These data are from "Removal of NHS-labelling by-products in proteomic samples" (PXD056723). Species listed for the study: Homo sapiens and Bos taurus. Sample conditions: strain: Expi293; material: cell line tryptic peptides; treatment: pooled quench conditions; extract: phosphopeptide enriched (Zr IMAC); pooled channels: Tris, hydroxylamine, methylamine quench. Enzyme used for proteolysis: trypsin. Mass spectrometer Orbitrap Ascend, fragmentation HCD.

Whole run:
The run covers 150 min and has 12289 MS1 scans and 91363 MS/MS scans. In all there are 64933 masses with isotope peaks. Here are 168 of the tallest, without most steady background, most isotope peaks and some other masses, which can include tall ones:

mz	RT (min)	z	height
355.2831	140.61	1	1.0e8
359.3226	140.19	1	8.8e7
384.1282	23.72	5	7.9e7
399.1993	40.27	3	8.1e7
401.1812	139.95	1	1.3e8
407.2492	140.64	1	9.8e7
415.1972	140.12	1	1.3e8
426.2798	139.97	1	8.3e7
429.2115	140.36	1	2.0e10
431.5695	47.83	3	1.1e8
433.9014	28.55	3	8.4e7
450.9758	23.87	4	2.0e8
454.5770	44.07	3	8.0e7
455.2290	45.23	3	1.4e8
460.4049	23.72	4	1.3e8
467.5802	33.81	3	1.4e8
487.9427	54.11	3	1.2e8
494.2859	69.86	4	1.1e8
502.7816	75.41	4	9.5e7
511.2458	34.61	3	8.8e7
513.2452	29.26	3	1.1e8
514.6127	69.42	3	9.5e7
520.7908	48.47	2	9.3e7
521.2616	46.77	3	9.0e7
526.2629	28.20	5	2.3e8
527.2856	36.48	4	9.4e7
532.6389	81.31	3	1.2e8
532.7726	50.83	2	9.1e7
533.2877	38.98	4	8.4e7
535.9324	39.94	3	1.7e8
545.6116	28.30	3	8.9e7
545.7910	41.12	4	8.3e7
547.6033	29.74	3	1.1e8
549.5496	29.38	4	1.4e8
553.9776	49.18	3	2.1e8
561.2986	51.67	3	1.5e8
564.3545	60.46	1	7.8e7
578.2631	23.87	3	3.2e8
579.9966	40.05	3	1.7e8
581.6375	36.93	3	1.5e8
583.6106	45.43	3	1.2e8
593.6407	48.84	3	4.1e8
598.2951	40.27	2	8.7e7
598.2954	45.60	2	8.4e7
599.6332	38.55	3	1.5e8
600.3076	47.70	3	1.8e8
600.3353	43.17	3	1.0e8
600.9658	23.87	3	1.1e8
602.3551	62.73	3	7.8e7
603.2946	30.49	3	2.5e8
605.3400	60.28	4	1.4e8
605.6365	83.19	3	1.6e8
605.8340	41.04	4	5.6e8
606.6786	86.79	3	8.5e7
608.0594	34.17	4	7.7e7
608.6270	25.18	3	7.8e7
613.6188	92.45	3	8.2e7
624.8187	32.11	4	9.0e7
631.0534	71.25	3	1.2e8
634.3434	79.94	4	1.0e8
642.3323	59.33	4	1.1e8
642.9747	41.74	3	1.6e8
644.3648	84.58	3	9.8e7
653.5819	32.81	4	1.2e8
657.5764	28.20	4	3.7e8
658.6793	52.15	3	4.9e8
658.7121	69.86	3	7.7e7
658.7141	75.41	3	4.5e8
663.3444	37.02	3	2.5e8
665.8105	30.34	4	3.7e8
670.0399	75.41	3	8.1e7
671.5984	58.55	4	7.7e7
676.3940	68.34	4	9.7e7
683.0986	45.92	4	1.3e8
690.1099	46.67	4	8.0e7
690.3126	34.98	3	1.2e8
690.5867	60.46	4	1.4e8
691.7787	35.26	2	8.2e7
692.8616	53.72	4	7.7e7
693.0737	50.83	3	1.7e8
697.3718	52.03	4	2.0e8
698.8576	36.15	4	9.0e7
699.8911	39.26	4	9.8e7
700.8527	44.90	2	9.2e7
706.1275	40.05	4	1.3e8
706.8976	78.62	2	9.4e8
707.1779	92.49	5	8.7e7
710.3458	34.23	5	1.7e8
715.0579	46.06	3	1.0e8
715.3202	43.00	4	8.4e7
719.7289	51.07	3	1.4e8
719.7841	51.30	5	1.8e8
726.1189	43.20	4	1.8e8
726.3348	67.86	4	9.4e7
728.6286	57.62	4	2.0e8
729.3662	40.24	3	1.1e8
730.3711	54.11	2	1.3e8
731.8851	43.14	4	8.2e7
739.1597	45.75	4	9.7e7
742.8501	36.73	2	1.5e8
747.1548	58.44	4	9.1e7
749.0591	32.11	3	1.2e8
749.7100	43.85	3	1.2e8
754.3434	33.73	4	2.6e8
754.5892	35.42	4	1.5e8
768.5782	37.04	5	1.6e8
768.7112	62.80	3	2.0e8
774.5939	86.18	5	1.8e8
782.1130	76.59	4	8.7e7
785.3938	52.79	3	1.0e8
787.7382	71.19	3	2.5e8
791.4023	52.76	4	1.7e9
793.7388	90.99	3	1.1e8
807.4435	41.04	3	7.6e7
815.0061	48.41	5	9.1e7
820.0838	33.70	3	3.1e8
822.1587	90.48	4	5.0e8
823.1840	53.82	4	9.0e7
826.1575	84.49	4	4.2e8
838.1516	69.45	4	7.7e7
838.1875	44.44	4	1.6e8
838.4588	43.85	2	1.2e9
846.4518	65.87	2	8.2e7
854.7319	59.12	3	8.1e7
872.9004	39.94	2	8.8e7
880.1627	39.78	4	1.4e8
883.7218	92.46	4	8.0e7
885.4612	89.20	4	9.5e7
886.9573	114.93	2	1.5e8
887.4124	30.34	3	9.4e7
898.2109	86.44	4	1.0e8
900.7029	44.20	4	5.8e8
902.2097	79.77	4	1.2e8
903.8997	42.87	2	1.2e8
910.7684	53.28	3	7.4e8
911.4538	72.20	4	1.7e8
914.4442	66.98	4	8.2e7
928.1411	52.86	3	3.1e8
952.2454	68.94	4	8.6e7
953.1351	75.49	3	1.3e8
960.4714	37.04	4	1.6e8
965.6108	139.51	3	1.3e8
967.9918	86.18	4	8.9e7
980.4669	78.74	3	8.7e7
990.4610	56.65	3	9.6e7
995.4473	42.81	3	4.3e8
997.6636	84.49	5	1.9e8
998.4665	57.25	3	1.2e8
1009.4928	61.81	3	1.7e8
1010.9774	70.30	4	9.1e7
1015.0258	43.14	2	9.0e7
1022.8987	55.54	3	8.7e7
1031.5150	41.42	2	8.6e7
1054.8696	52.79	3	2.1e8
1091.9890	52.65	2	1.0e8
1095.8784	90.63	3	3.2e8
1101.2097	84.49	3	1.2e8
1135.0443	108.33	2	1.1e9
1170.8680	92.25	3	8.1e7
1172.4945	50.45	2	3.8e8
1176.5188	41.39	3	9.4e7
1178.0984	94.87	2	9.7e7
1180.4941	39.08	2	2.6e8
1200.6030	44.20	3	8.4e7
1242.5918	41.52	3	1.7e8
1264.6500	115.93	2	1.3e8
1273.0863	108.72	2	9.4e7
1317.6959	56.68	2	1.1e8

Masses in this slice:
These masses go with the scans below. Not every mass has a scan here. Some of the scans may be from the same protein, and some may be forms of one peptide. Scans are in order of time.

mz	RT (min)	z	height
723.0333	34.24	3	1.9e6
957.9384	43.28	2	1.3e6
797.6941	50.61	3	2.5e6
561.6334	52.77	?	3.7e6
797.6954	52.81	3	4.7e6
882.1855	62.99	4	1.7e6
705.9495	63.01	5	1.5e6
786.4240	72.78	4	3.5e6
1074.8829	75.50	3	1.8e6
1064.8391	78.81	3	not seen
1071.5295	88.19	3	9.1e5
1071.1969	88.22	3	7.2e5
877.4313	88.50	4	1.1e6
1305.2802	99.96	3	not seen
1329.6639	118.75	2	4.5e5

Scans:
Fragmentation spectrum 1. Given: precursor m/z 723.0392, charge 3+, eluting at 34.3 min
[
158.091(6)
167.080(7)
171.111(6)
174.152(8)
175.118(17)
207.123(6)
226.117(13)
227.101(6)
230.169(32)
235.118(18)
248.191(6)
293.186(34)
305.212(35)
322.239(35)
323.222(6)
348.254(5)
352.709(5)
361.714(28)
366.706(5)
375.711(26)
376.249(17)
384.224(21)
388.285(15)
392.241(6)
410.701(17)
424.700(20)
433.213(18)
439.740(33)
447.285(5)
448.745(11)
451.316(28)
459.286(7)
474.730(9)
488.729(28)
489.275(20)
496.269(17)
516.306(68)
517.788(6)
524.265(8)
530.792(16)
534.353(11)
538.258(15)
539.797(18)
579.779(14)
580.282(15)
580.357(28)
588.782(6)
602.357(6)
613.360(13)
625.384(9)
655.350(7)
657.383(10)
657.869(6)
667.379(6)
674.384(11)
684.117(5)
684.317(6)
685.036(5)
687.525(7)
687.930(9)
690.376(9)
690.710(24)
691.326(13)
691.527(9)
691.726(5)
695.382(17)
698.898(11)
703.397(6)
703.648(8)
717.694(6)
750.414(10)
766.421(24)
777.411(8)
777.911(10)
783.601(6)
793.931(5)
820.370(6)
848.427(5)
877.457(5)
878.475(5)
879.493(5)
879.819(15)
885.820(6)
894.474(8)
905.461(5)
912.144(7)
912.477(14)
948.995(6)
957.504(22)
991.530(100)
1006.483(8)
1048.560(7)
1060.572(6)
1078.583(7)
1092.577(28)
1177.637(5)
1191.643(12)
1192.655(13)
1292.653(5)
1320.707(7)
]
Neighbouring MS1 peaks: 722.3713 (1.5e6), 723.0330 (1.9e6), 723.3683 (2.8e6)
Identified fragments:
- y1 +K[+304.2071], 451.32
- y2 +E, 580.36
- y3 +D, 695.38
- y4 +A, 766.42
- y5 +Q, 894.47
- y6 +P, 991.53
- y6^2+, 496.27
- y7 +T, 1092.58
- y8 +V, 1191.64
- y11^2+ +PHQ, 777.41
- b1 +[+304.2071]-A, 376.25
- b2 +A, 447.29
- b5^2+ +S[+79.9663]PH, 424.70
- b6^2+ +Q, 488.73
- b7^2+ +V, 538.26
- b8^2+ +T, 588.78
- y5-17, 877.46
- b3-98, 516.31
- b4-98, 613.36
- b5-98, 750.41
- b5-98^2+, 375.71
- b6-98, 878.48
- b6-98^2+, 439.74
- b7-98^2+, 489.28
- b8-98, 1078.58
- b8-98^2+, 539.80
- b8-18^2+, 579.78
- a1, 348.25
- prec-98^3+, 690.38
- int. PH-28, 207.12
- int. PQ, 226.12
- int. PH, 235.12
- intact tag, 305.21
- b8-18^2+ isotope, 580.28
- y11^2+ isotope, 777.91
- y8 isotope, 1192.66
First choice: [+304.2071]-AAS[+79.9663]PHQVTPQADEK[+304.2071]
ID confidence: 99%
Also possible: none in contention
Protein: Histone-lysine N-methyltransferase, H3 lysine-36 specific (NSD1, Q96L73)

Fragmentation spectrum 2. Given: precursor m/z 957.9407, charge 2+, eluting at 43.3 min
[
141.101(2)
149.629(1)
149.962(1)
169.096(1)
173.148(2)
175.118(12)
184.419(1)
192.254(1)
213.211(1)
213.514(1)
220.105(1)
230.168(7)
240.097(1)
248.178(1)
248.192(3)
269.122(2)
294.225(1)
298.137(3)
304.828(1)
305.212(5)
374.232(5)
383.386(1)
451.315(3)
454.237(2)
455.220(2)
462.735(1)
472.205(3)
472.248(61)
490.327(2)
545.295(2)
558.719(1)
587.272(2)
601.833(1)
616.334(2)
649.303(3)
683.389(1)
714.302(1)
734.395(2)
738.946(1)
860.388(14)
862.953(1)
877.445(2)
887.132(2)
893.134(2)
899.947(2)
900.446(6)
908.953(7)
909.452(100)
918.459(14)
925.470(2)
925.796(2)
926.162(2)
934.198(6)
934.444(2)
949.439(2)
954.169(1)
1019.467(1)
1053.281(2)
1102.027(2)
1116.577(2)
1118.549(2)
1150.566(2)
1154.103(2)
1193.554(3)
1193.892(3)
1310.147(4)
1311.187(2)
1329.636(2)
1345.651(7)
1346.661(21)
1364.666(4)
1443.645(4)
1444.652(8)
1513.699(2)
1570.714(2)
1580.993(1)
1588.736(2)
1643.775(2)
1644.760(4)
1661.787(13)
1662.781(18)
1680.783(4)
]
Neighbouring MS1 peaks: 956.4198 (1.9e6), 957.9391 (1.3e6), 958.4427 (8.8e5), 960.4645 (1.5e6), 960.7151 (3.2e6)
Identified fragments:
- y1 +R, 175.12
- y4 +PAE, 472.25
- y5 +D, 587.27
- y14, 1329.64
- b1 +[+304.2071]-S[+79.9663], 472.21
- b5, 714.30
- b13, 1443.65
- y4-18, 454.24
- y4-17, 455.22
- y9-18, 925.47
- b4-98, 545.30
- b5-98, 616.33
- b13-98, 1345.65
- prec-98^2+, 908.95
- prec-17^2+, 949.44
- int. PAE, 298.14
- intact tag, 305.21
First choice: [+304.2071]-S[+79.9663]GGGAGSNGSVLDPAER
ID confidence: 90%
Also possible: none in contention
Protein: Isoform 2 of Plectin (PLEC, Q15149-2) (or a close relative)

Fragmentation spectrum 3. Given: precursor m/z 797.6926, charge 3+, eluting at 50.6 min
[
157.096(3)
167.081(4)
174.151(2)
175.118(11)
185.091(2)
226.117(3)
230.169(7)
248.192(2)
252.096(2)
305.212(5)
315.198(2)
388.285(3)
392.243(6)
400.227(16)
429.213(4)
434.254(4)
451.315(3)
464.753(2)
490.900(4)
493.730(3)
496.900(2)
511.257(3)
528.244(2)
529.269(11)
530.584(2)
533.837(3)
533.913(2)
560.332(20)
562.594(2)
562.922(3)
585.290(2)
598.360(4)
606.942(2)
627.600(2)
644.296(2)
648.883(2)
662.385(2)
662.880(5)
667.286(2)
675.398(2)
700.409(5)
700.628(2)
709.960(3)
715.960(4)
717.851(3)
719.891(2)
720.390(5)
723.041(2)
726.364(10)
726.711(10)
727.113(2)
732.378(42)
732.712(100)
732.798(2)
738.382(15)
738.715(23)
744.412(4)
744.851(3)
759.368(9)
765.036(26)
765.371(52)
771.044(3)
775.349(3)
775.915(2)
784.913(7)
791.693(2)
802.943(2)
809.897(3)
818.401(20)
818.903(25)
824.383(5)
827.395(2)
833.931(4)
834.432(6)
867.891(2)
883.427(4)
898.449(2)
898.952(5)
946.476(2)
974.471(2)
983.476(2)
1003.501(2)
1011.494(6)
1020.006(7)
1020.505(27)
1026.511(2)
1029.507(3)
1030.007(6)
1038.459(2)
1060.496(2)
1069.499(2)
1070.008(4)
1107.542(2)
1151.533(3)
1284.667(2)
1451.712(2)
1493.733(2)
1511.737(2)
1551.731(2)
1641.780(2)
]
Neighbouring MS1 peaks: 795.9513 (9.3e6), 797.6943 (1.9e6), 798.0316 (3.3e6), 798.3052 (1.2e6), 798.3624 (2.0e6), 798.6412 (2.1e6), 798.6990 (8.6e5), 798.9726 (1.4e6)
Identified fragments:
- y1 +R, 175.12
- y3 +PQ, 400.23
- y4 +E, 529.27
- y5 +D, 644.30
- y7^2+ +GR, 429.21
- y8^2+ +E, 493.73
- y13^2+, 775.35
- y17^3+, 667.29
- b1 +[+304.2071]-S, 392.24
- y4-18, 511.26
- y9-98^2+, 528.24
- y13-98, 1451.71
- y13-98^2+, 726.36
- y15-98^2+, 818.40
- b3-98, 560.33
- b5-98, 744.41
- b5-18, 824.38
- b8-18, 1107.54
- prec-98^3+, 765.04
- prec-18^3+, 791.69
- intact tag, 305.21
- prec-98^3+ isotope, 765.37
- y15-98^2+ isotope, 818.90
First choice: [+304.2071]-SVS[+79.9663]PSPSVLS[+79.9663]EGRDEPQR
ID confidence: 90%
Also possible: none in contention
Protein: Calcium-dependent secretion activator 2 (CADPS2, Q86UW7)

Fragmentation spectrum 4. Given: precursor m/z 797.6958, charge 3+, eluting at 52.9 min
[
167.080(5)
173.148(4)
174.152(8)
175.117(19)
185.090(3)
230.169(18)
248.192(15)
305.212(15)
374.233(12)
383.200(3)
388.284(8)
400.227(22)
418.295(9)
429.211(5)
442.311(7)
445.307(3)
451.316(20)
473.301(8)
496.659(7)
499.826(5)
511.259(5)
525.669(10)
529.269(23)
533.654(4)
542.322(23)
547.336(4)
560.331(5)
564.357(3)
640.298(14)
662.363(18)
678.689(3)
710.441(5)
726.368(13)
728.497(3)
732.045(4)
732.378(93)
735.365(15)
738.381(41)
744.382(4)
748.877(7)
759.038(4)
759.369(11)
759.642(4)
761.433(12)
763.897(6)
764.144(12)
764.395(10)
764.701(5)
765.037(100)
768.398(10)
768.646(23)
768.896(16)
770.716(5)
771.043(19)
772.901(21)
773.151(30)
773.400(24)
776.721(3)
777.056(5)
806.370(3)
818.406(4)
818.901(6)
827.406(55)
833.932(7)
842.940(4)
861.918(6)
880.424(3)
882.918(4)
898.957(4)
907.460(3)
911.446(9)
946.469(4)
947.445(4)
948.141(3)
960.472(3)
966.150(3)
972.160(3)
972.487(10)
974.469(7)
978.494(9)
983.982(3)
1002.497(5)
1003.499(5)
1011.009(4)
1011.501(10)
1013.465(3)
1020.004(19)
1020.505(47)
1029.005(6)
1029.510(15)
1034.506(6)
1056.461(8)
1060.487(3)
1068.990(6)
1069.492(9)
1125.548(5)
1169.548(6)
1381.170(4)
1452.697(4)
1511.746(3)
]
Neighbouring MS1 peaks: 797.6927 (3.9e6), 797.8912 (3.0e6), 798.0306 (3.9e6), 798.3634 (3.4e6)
The same precursor as scan 3, but 2 min later. A modification may sit on another residue here, which would move the fragments between the two sites. Recurring here: scan 3's y1, y3, y4 and y7^2+.
Identified fragments:
- y1 +R, 175.12
- y3 +PQ, 400.23
- y4 +E, 529.27
- y7^2+ +GRD, 429.21
- y13^2+, 735.37
- y15^2+ +PS, 827.41
- y3-17, 383.20
- y4-18, 511.26
- y9-17, 1056.46
- y10-17, 1169.55
- y13-17, 1452.70
- y15-18^2+, 818.41
- y16-98^2+, 861.92
- y17-98^2+, 911.45
- b2-98, 473.30
- b3-98, 640.30
- b14-98^2+, 882.92
- b15-98^2+, 947.45
- prec-98^3+, 765.04
- intact tag, 305.21
- y15-18^2+ isotope, 818.90
First choice: [+304.2071]-S[+79.9663]VS[+79.9663]PSPSVLSEGRDEPQR
ID confidence: 70%
Also possible: [+304.2071]-S[+79.9663]VSPS[+79.9663]PSVLSEGRDEPQR 20%
Too few site-determining ions to place the modification firmly.
Protein: Calcium-dependent secretion activator 2 (CADPS2, Q86UW7)

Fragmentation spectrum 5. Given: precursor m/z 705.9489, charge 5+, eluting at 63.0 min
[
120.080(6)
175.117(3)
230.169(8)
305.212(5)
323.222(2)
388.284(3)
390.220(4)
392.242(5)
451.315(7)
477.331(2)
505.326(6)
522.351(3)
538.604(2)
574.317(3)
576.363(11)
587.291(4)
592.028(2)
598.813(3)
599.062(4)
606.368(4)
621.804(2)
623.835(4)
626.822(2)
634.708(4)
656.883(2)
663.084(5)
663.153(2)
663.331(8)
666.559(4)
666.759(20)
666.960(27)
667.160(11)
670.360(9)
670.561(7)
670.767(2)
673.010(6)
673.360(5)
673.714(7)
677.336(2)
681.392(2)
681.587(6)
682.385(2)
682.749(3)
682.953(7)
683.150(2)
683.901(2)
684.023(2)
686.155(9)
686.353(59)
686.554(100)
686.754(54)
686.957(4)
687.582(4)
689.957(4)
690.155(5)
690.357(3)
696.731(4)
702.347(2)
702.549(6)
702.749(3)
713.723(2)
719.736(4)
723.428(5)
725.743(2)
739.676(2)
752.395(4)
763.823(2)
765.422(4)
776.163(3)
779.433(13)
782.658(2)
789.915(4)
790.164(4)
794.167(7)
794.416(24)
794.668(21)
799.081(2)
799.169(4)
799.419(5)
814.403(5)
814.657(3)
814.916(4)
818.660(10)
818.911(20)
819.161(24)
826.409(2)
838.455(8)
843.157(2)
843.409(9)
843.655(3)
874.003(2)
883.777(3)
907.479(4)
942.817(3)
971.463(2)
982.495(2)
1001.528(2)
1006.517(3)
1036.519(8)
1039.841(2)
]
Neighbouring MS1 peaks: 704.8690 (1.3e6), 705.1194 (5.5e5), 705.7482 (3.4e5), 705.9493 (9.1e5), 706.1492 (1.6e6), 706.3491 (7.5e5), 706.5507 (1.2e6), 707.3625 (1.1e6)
Identified fragments:
- y1 +K[+304.2071], 451.32
- y2 +A, 522.35
- y3 +C[+57.0215], 682.39
- y4 +P, 779.43
- y4^2+, 390.22
- y5^2+ +K[+304.2071], 606.37
- y8^3+ +EK[+304.2071]E, 634.71
- y10^3+ +AD, 696.73
- y11^3+ +S[+79.9663], 752.40
- b1 +[+304.2071]-S, 392.24
- b2 +L, 505.33
- b3 +A, 576.36
- b4 +F, 723.43
- b5 +D, 838.46
- b6-98, 907.48
- b7-98, 1036.52
- b8-98^2+, 587.29
- b11-98^2+, 763.82
- a2, 477.33
- prec-98^5+, 686.35
- prec-18^5+, 702.35
- prec-17^5+, 702.55
- Imm-F, 120.08
- intact tag, 305.21
- prec-98^5+ isotope, 686.55
- prec-98^5+ 2nd isotope, 686.75
- prec-98^5+ 3rd isotope, 686.96
- prec-17^5+ isotope, 702.75
First choice: [+304.2071]-SLAFDS[+79.9663]EHS[+79.9663]ADEK[+304.2071]EK[+304.2071]PC[+57.0215]AK[+304.2071]
ID confidence: 99%
Also possible: none in contention
Protein: Histone-lysine N-methyltransferase, H3 lysine-36 specific (NSD1, Q96L73)

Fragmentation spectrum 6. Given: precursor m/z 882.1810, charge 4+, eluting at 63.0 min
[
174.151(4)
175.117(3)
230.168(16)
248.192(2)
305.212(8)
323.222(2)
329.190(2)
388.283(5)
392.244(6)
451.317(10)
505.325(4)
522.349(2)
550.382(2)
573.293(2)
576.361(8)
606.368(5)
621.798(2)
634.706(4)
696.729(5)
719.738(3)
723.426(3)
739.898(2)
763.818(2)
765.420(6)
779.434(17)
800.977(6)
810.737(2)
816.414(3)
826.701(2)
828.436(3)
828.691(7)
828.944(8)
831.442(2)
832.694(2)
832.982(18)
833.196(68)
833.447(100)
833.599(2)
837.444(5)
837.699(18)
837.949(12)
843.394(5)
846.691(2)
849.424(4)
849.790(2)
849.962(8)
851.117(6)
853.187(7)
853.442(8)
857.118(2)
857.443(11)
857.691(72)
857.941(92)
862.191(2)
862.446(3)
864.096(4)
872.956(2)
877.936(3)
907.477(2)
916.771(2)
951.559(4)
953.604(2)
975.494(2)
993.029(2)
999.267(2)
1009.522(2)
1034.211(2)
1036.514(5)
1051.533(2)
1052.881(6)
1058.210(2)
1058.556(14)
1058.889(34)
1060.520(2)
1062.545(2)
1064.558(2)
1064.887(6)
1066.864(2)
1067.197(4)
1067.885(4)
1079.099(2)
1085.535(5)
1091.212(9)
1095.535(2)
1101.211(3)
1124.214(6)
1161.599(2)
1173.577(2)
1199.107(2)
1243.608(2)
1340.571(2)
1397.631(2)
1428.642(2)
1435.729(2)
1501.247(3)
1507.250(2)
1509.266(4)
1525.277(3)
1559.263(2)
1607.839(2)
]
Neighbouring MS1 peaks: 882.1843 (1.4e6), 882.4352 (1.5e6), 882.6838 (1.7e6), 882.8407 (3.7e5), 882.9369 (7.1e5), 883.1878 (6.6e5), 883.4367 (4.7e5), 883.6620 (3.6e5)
The same neutral mass as scan 5, in a different charge state and at about the same time. Recurring here: scan 5's b3, b4, y1, y2, y4, y5^2+, y8^3+ and y10^3+.
Identified fragments:
- y1 +K[+304.2071], 451.32
- y2 +A, 522.35
- y4 +PC[+57.0215], 779.43
- y5^2+ +K[+304.2071], 606.37
- y8^2+ +EK[+304.2071]E, 951.56
- y8^3+, 634.71
- y10^3+ +AD, 696.73
- b1 +[+304.2071]-S, 392.24
- b2 +L, 505.33
- b3 +A, 576.36
- b4 +F, 723.43
- y11-98^2+, 1079.10
- b6-98, 907.48
- b7-98, 1036.51
- b8-98, 1173.58
- b9-98, 1340.57
- b11-98^2+, 763.82
- prec-98^4+, 857.69
- prec-17^4+, 877.94
- intact tag, 305.21
- prec-98^4+ isotope, 857.94
First choice: [+304.2071]-SLAFDS[+79.9663]EHS[+79.9663]ADEK[+304.2071]EK[+304.2071]PC[+57.0215]AK[+304.2071]
ID confidence: 99%
Also possible: none in contention
Protein: Histone-lysine N-methyltransferase, H3 lysine-36 specific (NSD1, Q96L73)

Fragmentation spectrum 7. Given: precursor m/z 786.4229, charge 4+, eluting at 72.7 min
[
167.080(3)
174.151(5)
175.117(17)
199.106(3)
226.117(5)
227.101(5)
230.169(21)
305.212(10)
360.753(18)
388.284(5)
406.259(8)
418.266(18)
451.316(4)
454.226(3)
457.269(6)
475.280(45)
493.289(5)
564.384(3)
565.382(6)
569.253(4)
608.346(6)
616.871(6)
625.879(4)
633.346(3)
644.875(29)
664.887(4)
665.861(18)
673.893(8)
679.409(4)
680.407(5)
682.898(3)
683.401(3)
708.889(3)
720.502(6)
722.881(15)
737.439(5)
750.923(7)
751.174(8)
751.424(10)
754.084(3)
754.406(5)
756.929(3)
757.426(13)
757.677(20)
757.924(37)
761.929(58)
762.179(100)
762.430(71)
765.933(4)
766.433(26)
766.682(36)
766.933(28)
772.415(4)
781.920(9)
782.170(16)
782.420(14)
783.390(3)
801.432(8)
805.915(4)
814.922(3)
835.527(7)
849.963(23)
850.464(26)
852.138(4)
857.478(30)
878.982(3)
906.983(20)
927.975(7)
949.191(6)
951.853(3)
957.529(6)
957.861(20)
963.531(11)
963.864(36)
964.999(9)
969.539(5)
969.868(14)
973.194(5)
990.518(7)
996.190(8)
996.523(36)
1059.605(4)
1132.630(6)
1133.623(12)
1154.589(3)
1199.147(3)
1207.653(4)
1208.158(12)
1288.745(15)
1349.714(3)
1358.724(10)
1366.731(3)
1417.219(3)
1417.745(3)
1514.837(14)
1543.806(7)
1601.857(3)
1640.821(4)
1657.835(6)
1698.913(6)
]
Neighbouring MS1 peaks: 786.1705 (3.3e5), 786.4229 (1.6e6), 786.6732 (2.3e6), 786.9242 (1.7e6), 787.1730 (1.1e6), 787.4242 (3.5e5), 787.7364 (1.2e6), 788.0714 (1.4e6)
Identified fragments:
- y1 +R, 175.12
- y3 +IK[+304.2071], 720.50
- y3^2+, 360.75
- y4 +D, 835.53
- y4^2+, 418.27
- y8, 1288.75
- y8^2+, 644.88
- y10 +PE, 1514.84
- y10^2+, 757.92
- y11 +S, 1601.86
- y11^2+, 801.43
- y12 +P, 1698.91
- y12^2+, 849.96
- y13^2+ +N, 906.98
- y17^3+, 857.48
- b1 +[+304.2071]-T, 406.26
- b4 +S[+79.9663]PL, 783.39
- b5^2+ +K[+304.2071], 608.35
- b6^2+ +D, 665.86
- b7^2+ +N, 722.88
- b9^2+ +PS, 814.92
- b11^2+ +PE, 927.98
- b15^2+, 1154.59
- b2-98, 475.28
- b6-98^2+, 616.87
- b7-98^2+, 673.89
- b9-98^2+, 765.93
- b9-18^2+, 805.92
- b11-98^2+, 878.98
- prec-98^4+, 761.93
- prec-18^4+, 781.92
- prec-17^4+, 782.17
- int. PQLD, 454.23
- int. PQLDD, 569.25
- intact tag, 305.21
- prec-98^4+ isotope, 762.18
- prec-98^4+ 2nd isotope, 762.43
- prec-17^4+ isotope, 782.42
- y12^2+ isotope, 850.46
First choice: [+304.2071]-TS[+79.9663]PLK[+304.2071]DNPSPEPQLDDIK[+304.2071]R
ID confidence: 99%
Also possible: none in contention
Protein: ELL-associated factor 1 (EAF1, Q96JC9)

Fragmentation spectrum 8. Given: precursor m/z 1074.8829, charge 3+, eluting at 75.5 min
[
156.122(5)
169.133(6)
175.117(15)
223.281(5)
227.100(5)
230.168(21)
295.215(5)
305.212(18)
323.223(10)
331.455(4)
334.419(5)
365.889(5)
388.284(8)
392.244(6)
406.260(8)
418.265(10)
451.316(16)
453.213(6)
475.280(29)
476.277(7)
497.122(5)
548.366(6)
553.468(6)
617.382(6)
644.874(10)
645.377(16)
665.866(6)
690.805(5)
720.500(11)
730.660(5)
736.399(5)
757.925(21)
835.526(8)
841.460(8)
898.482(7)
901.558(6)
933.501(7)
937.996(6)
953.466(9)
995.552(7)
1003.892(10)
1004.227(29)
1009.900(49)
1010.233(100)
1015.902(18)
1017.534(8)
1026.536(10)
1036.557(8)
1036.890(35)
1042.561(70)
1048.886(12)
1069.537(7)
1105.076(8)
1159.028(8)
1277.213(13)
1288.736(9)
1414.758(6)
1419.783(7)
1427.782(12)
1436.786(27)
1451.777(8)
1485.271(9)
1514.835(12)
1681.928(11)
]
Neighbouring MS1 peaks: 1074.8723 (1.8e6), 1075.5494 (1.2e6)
Against scan 7, this peptide measures about 79.96 Da heavier. The peaks in common include scan 7's y1, y3, y4, y4^2+, y8, y8^2+, y10 and y10^2+.
Identified fragments:
- y1 +R, 175.12
- y3 +IK[+304.2071], 720.50
- y4 +D, 835.53
- y4^2+, 418.27
- y8, 1288.74
- y8^2+, 644.87
- y10 +PE, 1514.84
- y10^2+, 757.93
- b1 +[+304.2071]-T, 406.26
- b6^2+, 665.87
- b2-98, 475.28
- intact tag, 305.21
First choice: [+304.2071]-TS[+79.9663]PLK[+304.2071]DNPS[+79.9663]PEPQLDDIK[+304.2071]R
ID confidence: 90%
Also possible: none in contention
Protein: ELL-associated factor 1 (EAF1, Q96JC9)

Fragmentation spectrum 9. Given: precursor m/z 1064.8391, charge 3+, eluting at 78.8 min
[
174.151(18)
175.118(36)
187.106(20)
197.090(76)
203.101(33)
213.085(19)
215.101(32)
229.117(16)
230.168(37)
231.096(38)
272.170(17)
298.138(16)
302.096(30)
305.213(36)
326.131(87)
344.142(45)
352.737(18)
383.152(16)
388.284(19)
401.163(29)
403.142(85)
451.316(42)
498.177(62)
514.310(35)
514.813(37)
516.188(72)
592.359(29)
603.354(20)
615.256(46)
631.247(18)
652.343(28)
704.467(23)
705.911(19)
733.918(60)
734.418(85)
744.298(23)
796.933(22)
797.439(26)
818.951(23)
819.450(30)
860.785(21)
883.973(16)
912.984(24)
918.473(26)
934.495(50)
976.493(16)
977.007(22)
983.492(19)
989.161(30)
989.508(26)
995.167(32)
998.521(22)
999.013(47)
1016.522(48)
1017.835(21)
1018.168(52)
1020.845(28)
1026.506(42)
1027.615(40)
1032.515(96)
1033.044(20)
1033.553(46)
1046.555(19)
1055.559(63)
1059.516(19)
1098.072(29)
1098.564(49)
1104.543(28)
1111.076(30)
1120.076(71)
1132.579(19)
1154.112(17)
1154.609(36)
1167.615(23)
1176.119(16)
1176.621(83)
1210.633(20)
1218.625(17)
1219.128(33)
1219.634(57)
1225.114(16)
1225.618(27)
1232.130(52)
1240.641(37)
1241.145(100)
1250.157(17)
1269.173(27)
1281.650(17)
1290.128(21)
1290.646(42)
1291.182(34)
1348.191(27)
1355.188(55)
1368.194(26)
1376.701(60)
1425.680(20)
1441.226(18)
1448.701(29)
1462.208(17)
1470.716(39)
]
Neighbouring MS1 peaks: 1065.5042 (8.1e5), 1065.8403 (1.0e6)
Identified fragments:
- y1 +R, 175.12
- y2 +P, 272.17
- y3 +K[+304.2071], 704.47
- y3^2+, 352.74
- y6 +PPE, 1027.62
- y6^2+, 514.31
- y7^2+ +R, 592.36
- y10^2+ +GPE, 733.92
- y18^2+, 1225.11
- b2 +[+42.0106]-AT, 215.10
- b3 +E, 344.14
- b4 +G, 401.16
- b5 +D, 516.19
- b6 +V, 615.26
- b7 +E, 744.30
- y12-98^2+, 818.95
- y15-98^2+, 998.52
- y18-98^2+, 1176.12
- y19-98^2+, 1240.64
- b2-18, 197.09
- b3-18, 326.13
- b4-18, 383.15
- b5-18, 498.18
- a2, 187.11
- int. EGD, 302.10
- int. TEGD, 403.14
- intact tag, 305.21
- y6^2+ isotope, 514.81
- y10^2+ isotope, 734.42
- y12-98^2+ isotope, 819.45
- y18^2+ isotope, 1225.62
- y19-98^2+ isotope, 1241.15
First choice: [+42.0106]-ATEGDVELELETETS[+79.9663]GPERPPEK[+304.2071]PR
ID confidence: 70%
Also possible: [+42.0106]-ATEGDVELELETET[+79.9663]SGPERPPEK[+304.2071]PR 25%
Too few site-determining ions to place the modification firmly.
Protein: Huntingtin-interacting protein K (HYPK, Q9NX55)

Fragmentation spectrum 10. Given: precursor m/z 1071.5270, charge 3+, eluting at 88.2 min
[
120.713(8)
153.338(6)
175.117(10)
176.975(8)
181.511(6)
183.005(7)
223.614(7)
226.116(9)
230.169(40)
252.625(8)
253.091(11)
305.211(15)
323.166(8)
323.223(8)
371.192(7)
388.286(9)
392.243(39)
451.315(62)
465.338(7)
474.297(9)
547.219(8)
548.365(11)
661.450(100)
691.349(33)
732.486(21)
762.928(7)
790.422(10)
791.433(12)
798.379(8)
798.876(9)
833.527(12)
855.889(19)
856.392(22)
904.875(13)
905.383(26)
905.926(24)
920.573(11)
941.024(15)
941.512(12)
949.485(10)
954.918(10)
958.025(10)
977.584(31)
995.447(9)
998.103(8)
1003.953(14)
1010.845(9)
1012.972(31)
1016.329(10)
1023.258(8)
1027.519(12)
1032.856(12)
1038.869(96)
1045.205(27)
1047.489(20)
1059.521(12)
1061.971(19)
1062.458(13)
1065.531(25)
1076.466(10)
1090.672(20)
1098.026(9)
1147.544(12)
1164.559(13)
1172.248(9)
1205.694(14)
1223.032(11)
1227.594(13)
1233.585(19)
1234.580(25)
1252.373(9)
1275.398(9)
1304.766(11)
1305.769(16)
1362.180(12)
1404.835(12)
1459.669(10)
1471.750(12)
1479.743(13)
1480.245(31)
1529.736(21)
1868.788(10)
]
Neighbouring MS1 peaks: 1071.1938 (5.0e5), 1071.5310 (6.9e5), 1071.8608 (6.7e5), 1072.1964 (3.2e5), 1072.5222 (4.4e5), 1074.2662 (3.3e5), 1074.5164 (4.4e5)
Identified fragments:
- y1 +K[+304.2071], 451.32
- y3 +PL, 661.45
- y4 +A, 732.49
- y5 +T, 833.53
- y6 +S, 920.57
- y7 +G, 977.58
- y8 +L, 1090.67
- y9 +D, 1205.69
- y10 +V, 1304.77
- y15^2+, 941.51
- b1 +[+304.2071]-S, 392.24
- b4 +PSD, 691.35
- b5 +V, 790.42
- b9, 1164.56
- b14^2+, 905.38
- b15^2+ +V, 954.92
- y24-98^2+, 1362.18
- b10-98, 1233.59
- b12-98, 1459.67
- b13-98^2+, 798.88
- b14-98^2+, 856.39
- b15-98^2+, 905.93
- b16-18^2+, 995.45
- b17-98^2+, 1012.97
- b19-98^2+, 1098.03
- b22-98^2+, 1227.59
- prec-98^3+, 1038.87
- prec-18^3+, 1065.53
- int. HD, 253.09
- intact tag, 305.21
- b10-98 isotope, 1234.58
- y10 isotope, 1305.77
First choice: [+304.2071]-SPSDVSASES[+79.9663]PQ[+0.9840]HDVVDLGSTAPLK[+304.2071]
ID confidence: 40%
Also possible: [+304.2071]-SPSDVSASES[+79.9663]PQHDVVDLGSTAPLK[+304.2071] via the M+1 peak 40%; [+304.2071]-SPSDVS[+79.9663]ASESPQHDVVDLGSTAPLK[+304.2071] via the M+1 peak 10%
Protein: Transmembrane protein 102 (TMEM102, Q8N9M5)

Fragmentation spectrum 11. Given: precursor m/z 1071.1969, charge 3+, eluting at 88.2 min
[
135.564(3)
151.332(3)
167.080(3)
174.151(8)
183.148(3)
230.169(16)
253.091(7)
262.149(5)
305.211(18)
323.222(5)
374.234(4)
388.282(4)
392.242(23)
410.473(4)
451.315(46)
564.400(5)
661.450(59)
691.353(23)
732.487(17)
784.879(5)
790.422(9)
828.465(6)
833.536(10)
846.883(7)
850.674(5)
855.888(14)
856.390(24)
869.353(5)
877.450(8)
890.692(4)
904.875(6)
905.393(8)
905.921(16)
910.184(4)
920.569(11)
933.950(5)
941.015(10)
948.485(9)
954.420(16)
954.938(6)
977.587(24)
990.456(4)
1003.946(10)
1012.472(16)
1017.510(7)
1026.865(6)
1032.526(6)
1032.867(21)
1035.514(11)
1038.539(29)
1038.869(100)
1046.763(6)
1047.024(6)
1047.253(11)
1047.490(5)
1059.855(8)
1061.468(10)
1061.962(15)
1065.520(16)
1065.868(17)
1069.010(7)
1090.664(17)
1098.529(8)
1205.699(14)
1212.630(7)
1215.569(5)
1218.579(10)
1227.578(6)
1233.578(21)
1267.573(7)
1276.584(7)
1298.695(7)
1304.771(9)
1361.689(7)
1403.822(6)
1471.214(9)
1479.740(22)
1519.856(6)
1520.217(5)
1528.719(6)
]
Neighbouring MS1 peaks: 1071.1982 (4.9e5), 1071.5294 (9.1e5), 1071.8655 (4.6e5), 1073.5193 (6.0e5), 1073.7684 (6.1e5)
Identified fragments:
- y1 +K[+304.2071], 451.32
- y2 +L, 564.40
- y3 +P, 661.45
- y4 +A, 732.49
- y5 +T, 833.54
- y6 +S, 920.57
- y7 +G, 977.59
- y8 +L, 1090.66
- y9 +D, 1205.70
- y10 +V, 1304.77
- y11 +V, 1403.82
- y13^2+ +HD, 828.47
- y15^2+ +PQ, 941.02
- b1 +[+304.2071]-S, 392.24
- b4 +PSD, 691.35
- b5 +V, 790.42
- b6 +S, 877.45
- b7 +A, 948.49
- b8 +S, 1035.51
- b14^2+, 904.88
- b15^2+ +V, 954.42
- b16^2+ +V, 1003.95
- b17^2+ +D, 1061.47
- y24-98^2+, 1361.69
- b8-18, 1017.51
- b10-98, 1233.58
- b14-98^2+, 855.89
- b17-98^2+, 1012.47
- b18-98^2+, 1069.01
- b22-17^2+, 1267.57
- prec-98^3+, 1038.54
- prec-17^3+, 1065.52
- int. HD, 253.09
- intact tag, 305.21
- b14-98^2+ isotope, 856.39
- prec-98^3+ isotope, 1038.87
- b17^2+ isotope, 1061.96
First choice: [+304.2071]-SPSDVSASES[+79.9663]PQHDVVDLGSTAPLK[+304.2071]
ID confidence: 95%
Also possible: none in contention
Protein: Transmembrane protein 102 (TMEM102, Q8N9M5)

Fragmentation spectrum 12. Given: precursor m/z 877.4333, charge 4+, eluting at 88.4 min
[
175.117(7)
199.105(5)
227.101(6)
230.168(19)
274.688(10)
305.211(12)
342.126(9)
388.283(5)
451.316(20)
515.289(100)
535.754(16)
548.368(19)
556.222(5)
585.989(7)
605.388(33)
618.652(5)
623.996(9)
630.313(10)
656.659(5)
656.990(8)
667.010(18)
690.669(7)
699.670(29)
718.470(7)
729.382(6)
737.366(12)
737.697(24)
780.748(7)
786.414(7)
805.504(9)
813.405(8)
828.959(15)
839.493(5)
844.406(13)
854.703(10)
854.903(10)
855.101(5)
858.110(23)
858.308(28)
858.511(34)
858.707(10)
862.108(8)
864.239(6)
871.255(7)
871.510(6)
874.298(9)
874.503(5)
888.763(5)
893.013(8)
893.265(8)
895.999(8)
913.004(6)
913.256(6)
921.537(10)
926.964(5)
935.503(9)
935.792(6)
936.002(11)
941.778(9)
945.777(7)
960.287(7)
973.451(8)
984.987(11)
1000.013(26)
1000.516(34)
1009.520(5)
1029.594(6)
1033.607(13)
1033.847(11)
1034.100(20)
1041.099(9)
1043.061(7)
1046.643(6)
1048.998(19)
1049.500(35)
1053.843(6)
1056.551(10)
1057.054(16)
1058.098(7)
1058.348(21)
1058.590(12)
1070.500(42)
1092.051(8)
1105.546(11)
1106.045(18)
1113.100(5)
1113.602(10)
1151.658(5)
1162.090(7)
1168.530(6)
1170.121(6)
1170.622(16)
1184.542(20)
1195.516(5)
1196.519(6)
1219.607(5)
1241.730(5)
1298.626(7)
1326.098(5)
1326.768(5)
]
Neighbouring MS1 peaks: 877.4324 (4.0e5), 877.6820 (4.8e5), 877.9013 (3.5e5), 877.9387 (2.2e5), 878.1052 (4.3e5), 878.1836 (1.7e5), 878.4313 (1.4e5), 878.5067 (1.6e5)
Identified fragments:
- y1 +R, 175.12
- y5, 515.29
- y6 +D, 630.31
- y7 +V, 729.38
- y8 +D, 844.41
- y9 +E, 973.45
- y10 +P, 1070.50
- y10^2+, 535.75
- y11 +N, 1184.54
- b10^2+, 926.96
- b11^3+ +D, 656.66
- b12^2+ +E, 1049.00
- b12^3+, 699.67
- b13^2+ +I, 1105.55
- b13^3+, 737.37
- b14^2+ +I, 1162.09
- b11-98^2+, 935.50
- b12-98^2+, 1000.01
- b13-98^2+, 1056.55
- b14-98^2+, 1113.10
- b15-98^2+, 1170.12
- int. PED, 342.13
- int. PEDVD, 556.22
- intact tag, 305.21
- b11^3+ isotope, 656.99
- b13^3+ isotope, 737.70
- b11-98^2+ isotope, 936.00
- b12-98^2+ isotope, 1000.52
- b12^2+ isotope, 1049.50
- b13-98^2+ isotope, 1057.05
- b13^2+ isotope, 1106.05
- b14-98^2+ isotope, 1113.60
- b15-98^2+ isotope, 1170.62
First choice: [+304.2071]-K[+304.2071]NSRVTFS[+79.9663]EDDEIINPEDVDPSVGR
ID confidence: 40%
Also possible: [+304.2071]-K[+304.2071]NS[+79.9663]RVTFSEDDEIINPEDVDPSVGR 35%; [+304.2071]-K[+304.2071]NSRVT[+79.9663]FSEDDEIINPEDVDPSVGR 20%
Too few site-determining ions to place the modification firmly.
Protein: Nuclear inhibitor of protein phosphatase 1 (PPP1R8, Q12972)

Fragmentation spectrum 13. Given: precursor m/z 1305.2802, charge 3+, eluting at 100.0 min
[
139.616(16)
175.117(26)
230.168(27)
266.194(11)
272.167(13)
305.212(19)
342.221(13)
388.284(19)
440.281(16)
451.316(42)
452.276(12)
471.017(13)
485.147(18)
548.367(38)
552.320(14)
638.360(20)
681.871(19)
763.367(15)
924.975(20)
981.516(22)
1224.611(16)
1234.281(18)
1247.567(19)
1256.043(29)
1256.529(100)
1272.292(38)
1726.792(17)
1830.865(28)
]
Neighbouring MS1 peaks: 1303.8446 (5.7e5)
Identified fragments:
- y30^2+, 1726.79
- b5^2+, 452.28
- b7^2+ +EA, 552.32
- b9^2+ +TA, 638.36
- b10^2+ +S, 681.87
- b16^2+, 924.98
- b17^2+ +L, 981.52
- prec-98^3+, 1272.29
- intact tag, 305.21
First choice: [+304.2071]-RLTVEEATASVSEGGGLQGITMK[+304.2071]DS[+79.9663]DEEEEG via the M+1 peak
ID confidence: 40%
Also possible: [+304.2071]-RLTVEEATASVSEGGGLQGIT[+79.9663]MK[+304.2071]DSDEEEEG via the M+1 peak 15%; anything else 45%
Too few site-determining ions to place the modification firmly.
Protein: Calcium-dependent secretion activator 2 (CADPS2, Q86UW7), if the peptide is right

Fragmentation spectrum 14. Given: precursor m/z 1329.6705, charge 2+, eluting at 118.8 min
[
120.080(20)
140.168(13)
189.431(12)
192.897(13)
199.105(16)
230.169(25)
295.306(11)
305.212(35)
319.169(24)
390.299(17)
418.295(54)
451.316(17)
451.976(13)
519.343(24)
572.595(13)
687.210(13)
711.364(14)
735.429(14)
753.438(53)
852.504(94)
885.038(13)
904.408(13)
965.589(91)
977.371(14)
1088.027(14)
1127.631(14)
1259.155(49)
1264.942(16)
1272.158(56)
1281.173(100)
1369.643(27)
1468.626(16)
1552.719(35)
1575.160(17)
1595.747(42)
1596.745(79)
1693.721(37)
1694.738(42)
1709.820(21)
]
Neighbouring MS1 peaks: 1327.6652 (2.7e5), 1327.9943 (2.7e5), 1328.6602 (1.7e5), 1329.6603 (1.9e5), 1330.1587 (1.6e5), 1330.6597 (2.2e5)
Identified fragments:
- y3 +GSR, 319.17
- y15, 1693.72
- b1 +[+304.2071]-I, 418.30
- b2 +T, 519.34
- b4 +SF, 753.44
- b5 +V, 852.50
- b6 +I, 965.59
- y13-98, 1369.64
- y15-98, 1595.75
- b4-18, 735.43
- a1, 390.30
- Imm-F, 120.08
- intact tag, 305.21
- y15-98 isotope, 1596.75
- y15 isotope, 1694.74
First choice: [+304.2071]-ITSFVIPEPS[+79.9663]PTSQTIQEGSR
ID confidence: 35%
Also possible: [+304.2071]-ITSFVIPEPSPTS[+79.9663]QTIQEGSR 30%; [+304.2071]-ITSFVIPEPSPTSQT[+79.9663]IQEGSR 15%; [+304.2071]-ITSFVIPEPSPT[+79.9663]SQTIQEGSR 10%; anything else 10%
Too few site-determining ions to place the modification firmly.
Protein: Eukaryotic translation initiation factor 2D (EIF2D, P41214)

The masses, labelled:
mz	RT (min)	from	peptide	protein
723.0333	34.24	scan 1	[+304.2071]-AAS[+79.9663]PHQVTPQADEK[+304.2071]	NSD1
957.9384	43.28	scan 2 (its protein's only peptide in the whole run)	[+304.2071]-S[+79.9663]GGGAGSNGSVLDPAER	PLEC (or a close relative) (rests on one peptide)
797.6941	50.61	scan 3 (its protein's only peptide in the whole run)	[+304.2071]-SVS[+79.9663]PSPSVLS[+79.9663]EGRDEPQR	CADPS2 (rests on one peptide)
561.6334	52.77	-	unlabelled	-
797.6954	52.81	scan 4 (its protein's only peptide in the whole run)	[+304.2071]-S[+79.9663]VS[+79.9663]PSPSVLSEGRDEPQR (site uncertain)	CADPS2 (rests on one peptide)
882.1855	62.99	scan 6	[+304.2071]-SLAFDS[+79.9663]EHS[+79.9663]ADEK[+304.2071]EK[+304.2071]PC[+57.0215]AK[+304.2071]	NSD1
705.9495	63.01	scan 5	[+304.2071]-SLAFDS[+79.9663]EHS[+79.9663]ADEK[+304.2071]EK[+304.2071]PC[+57.0215]AK[+304.2071]	NSD1
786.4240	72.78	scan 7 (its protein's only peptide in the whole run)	[+304.2071]-TS[+79.9663]PLK[+304.2071]DNPSPEPQLDDIK[+304.2071]R	EAF1 (rests on one peptide)
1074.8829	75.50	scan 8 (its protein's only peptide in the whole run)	[+304.2071]-TS[+79.9663]PLK[+304.2071]DNPS[+79.9663]PEPQLDDIK[+304.2071]R	EAF1 (rests on one peptide)
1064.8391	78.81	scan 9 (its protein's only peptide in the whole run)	[+42.0106]-ATEGDVELELETETS[+79.9663]GPERPPEK[+304.2071]PR (site uncertain)	HYPK (rests on one peptide)
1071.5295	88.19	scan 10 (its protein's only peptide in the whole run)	[+304.2071]-SPSDVSASES[+79.9663]PQ[+0.9840]HDVVDLGSTAPLK[+304.2071] (modification uncertain)	TMEM102 (rests on one peptide)
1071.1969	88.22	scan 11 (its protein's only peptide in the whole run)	[+304.2071]-SPSDVSASES[+79.9663]PQHDVVDLGSTAPLK[+304.2071]	TMEM102 (rests on one peptide)
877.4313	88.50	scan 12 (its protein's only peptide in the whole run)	[+304.2071]-K[+304.2071]NSRVTFS[+79.9663]EDDEIINPEDVDPSVGR (site uncertain)	PPP1R8 (rests on one peptide)
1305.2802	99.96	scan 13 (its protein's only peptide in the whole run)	[+304.2071]-RLTVEEATASVSEGGGLQGITMK[+304.2071]DS[+79.9663]DEEEEG via the M+1 peak (only a guess)	CADPS2, if the peptide is right (rests on one peptide)
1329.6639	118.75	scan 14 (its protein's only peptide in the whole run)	[+304.2071]-ITSFVIPEPS[+79.9663]PTSQTIQEGSR (site uncertain)	EIF2D (rests on one peptide)

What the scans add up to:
- Scans 1, 5 and 6: 2 peptides of Histone-lysine N-methyltransferase, H3 lysine-36 specific (NSD1, Q96L73). These scans cover residues 478-496 and 2469-2482 of its 2696 residues.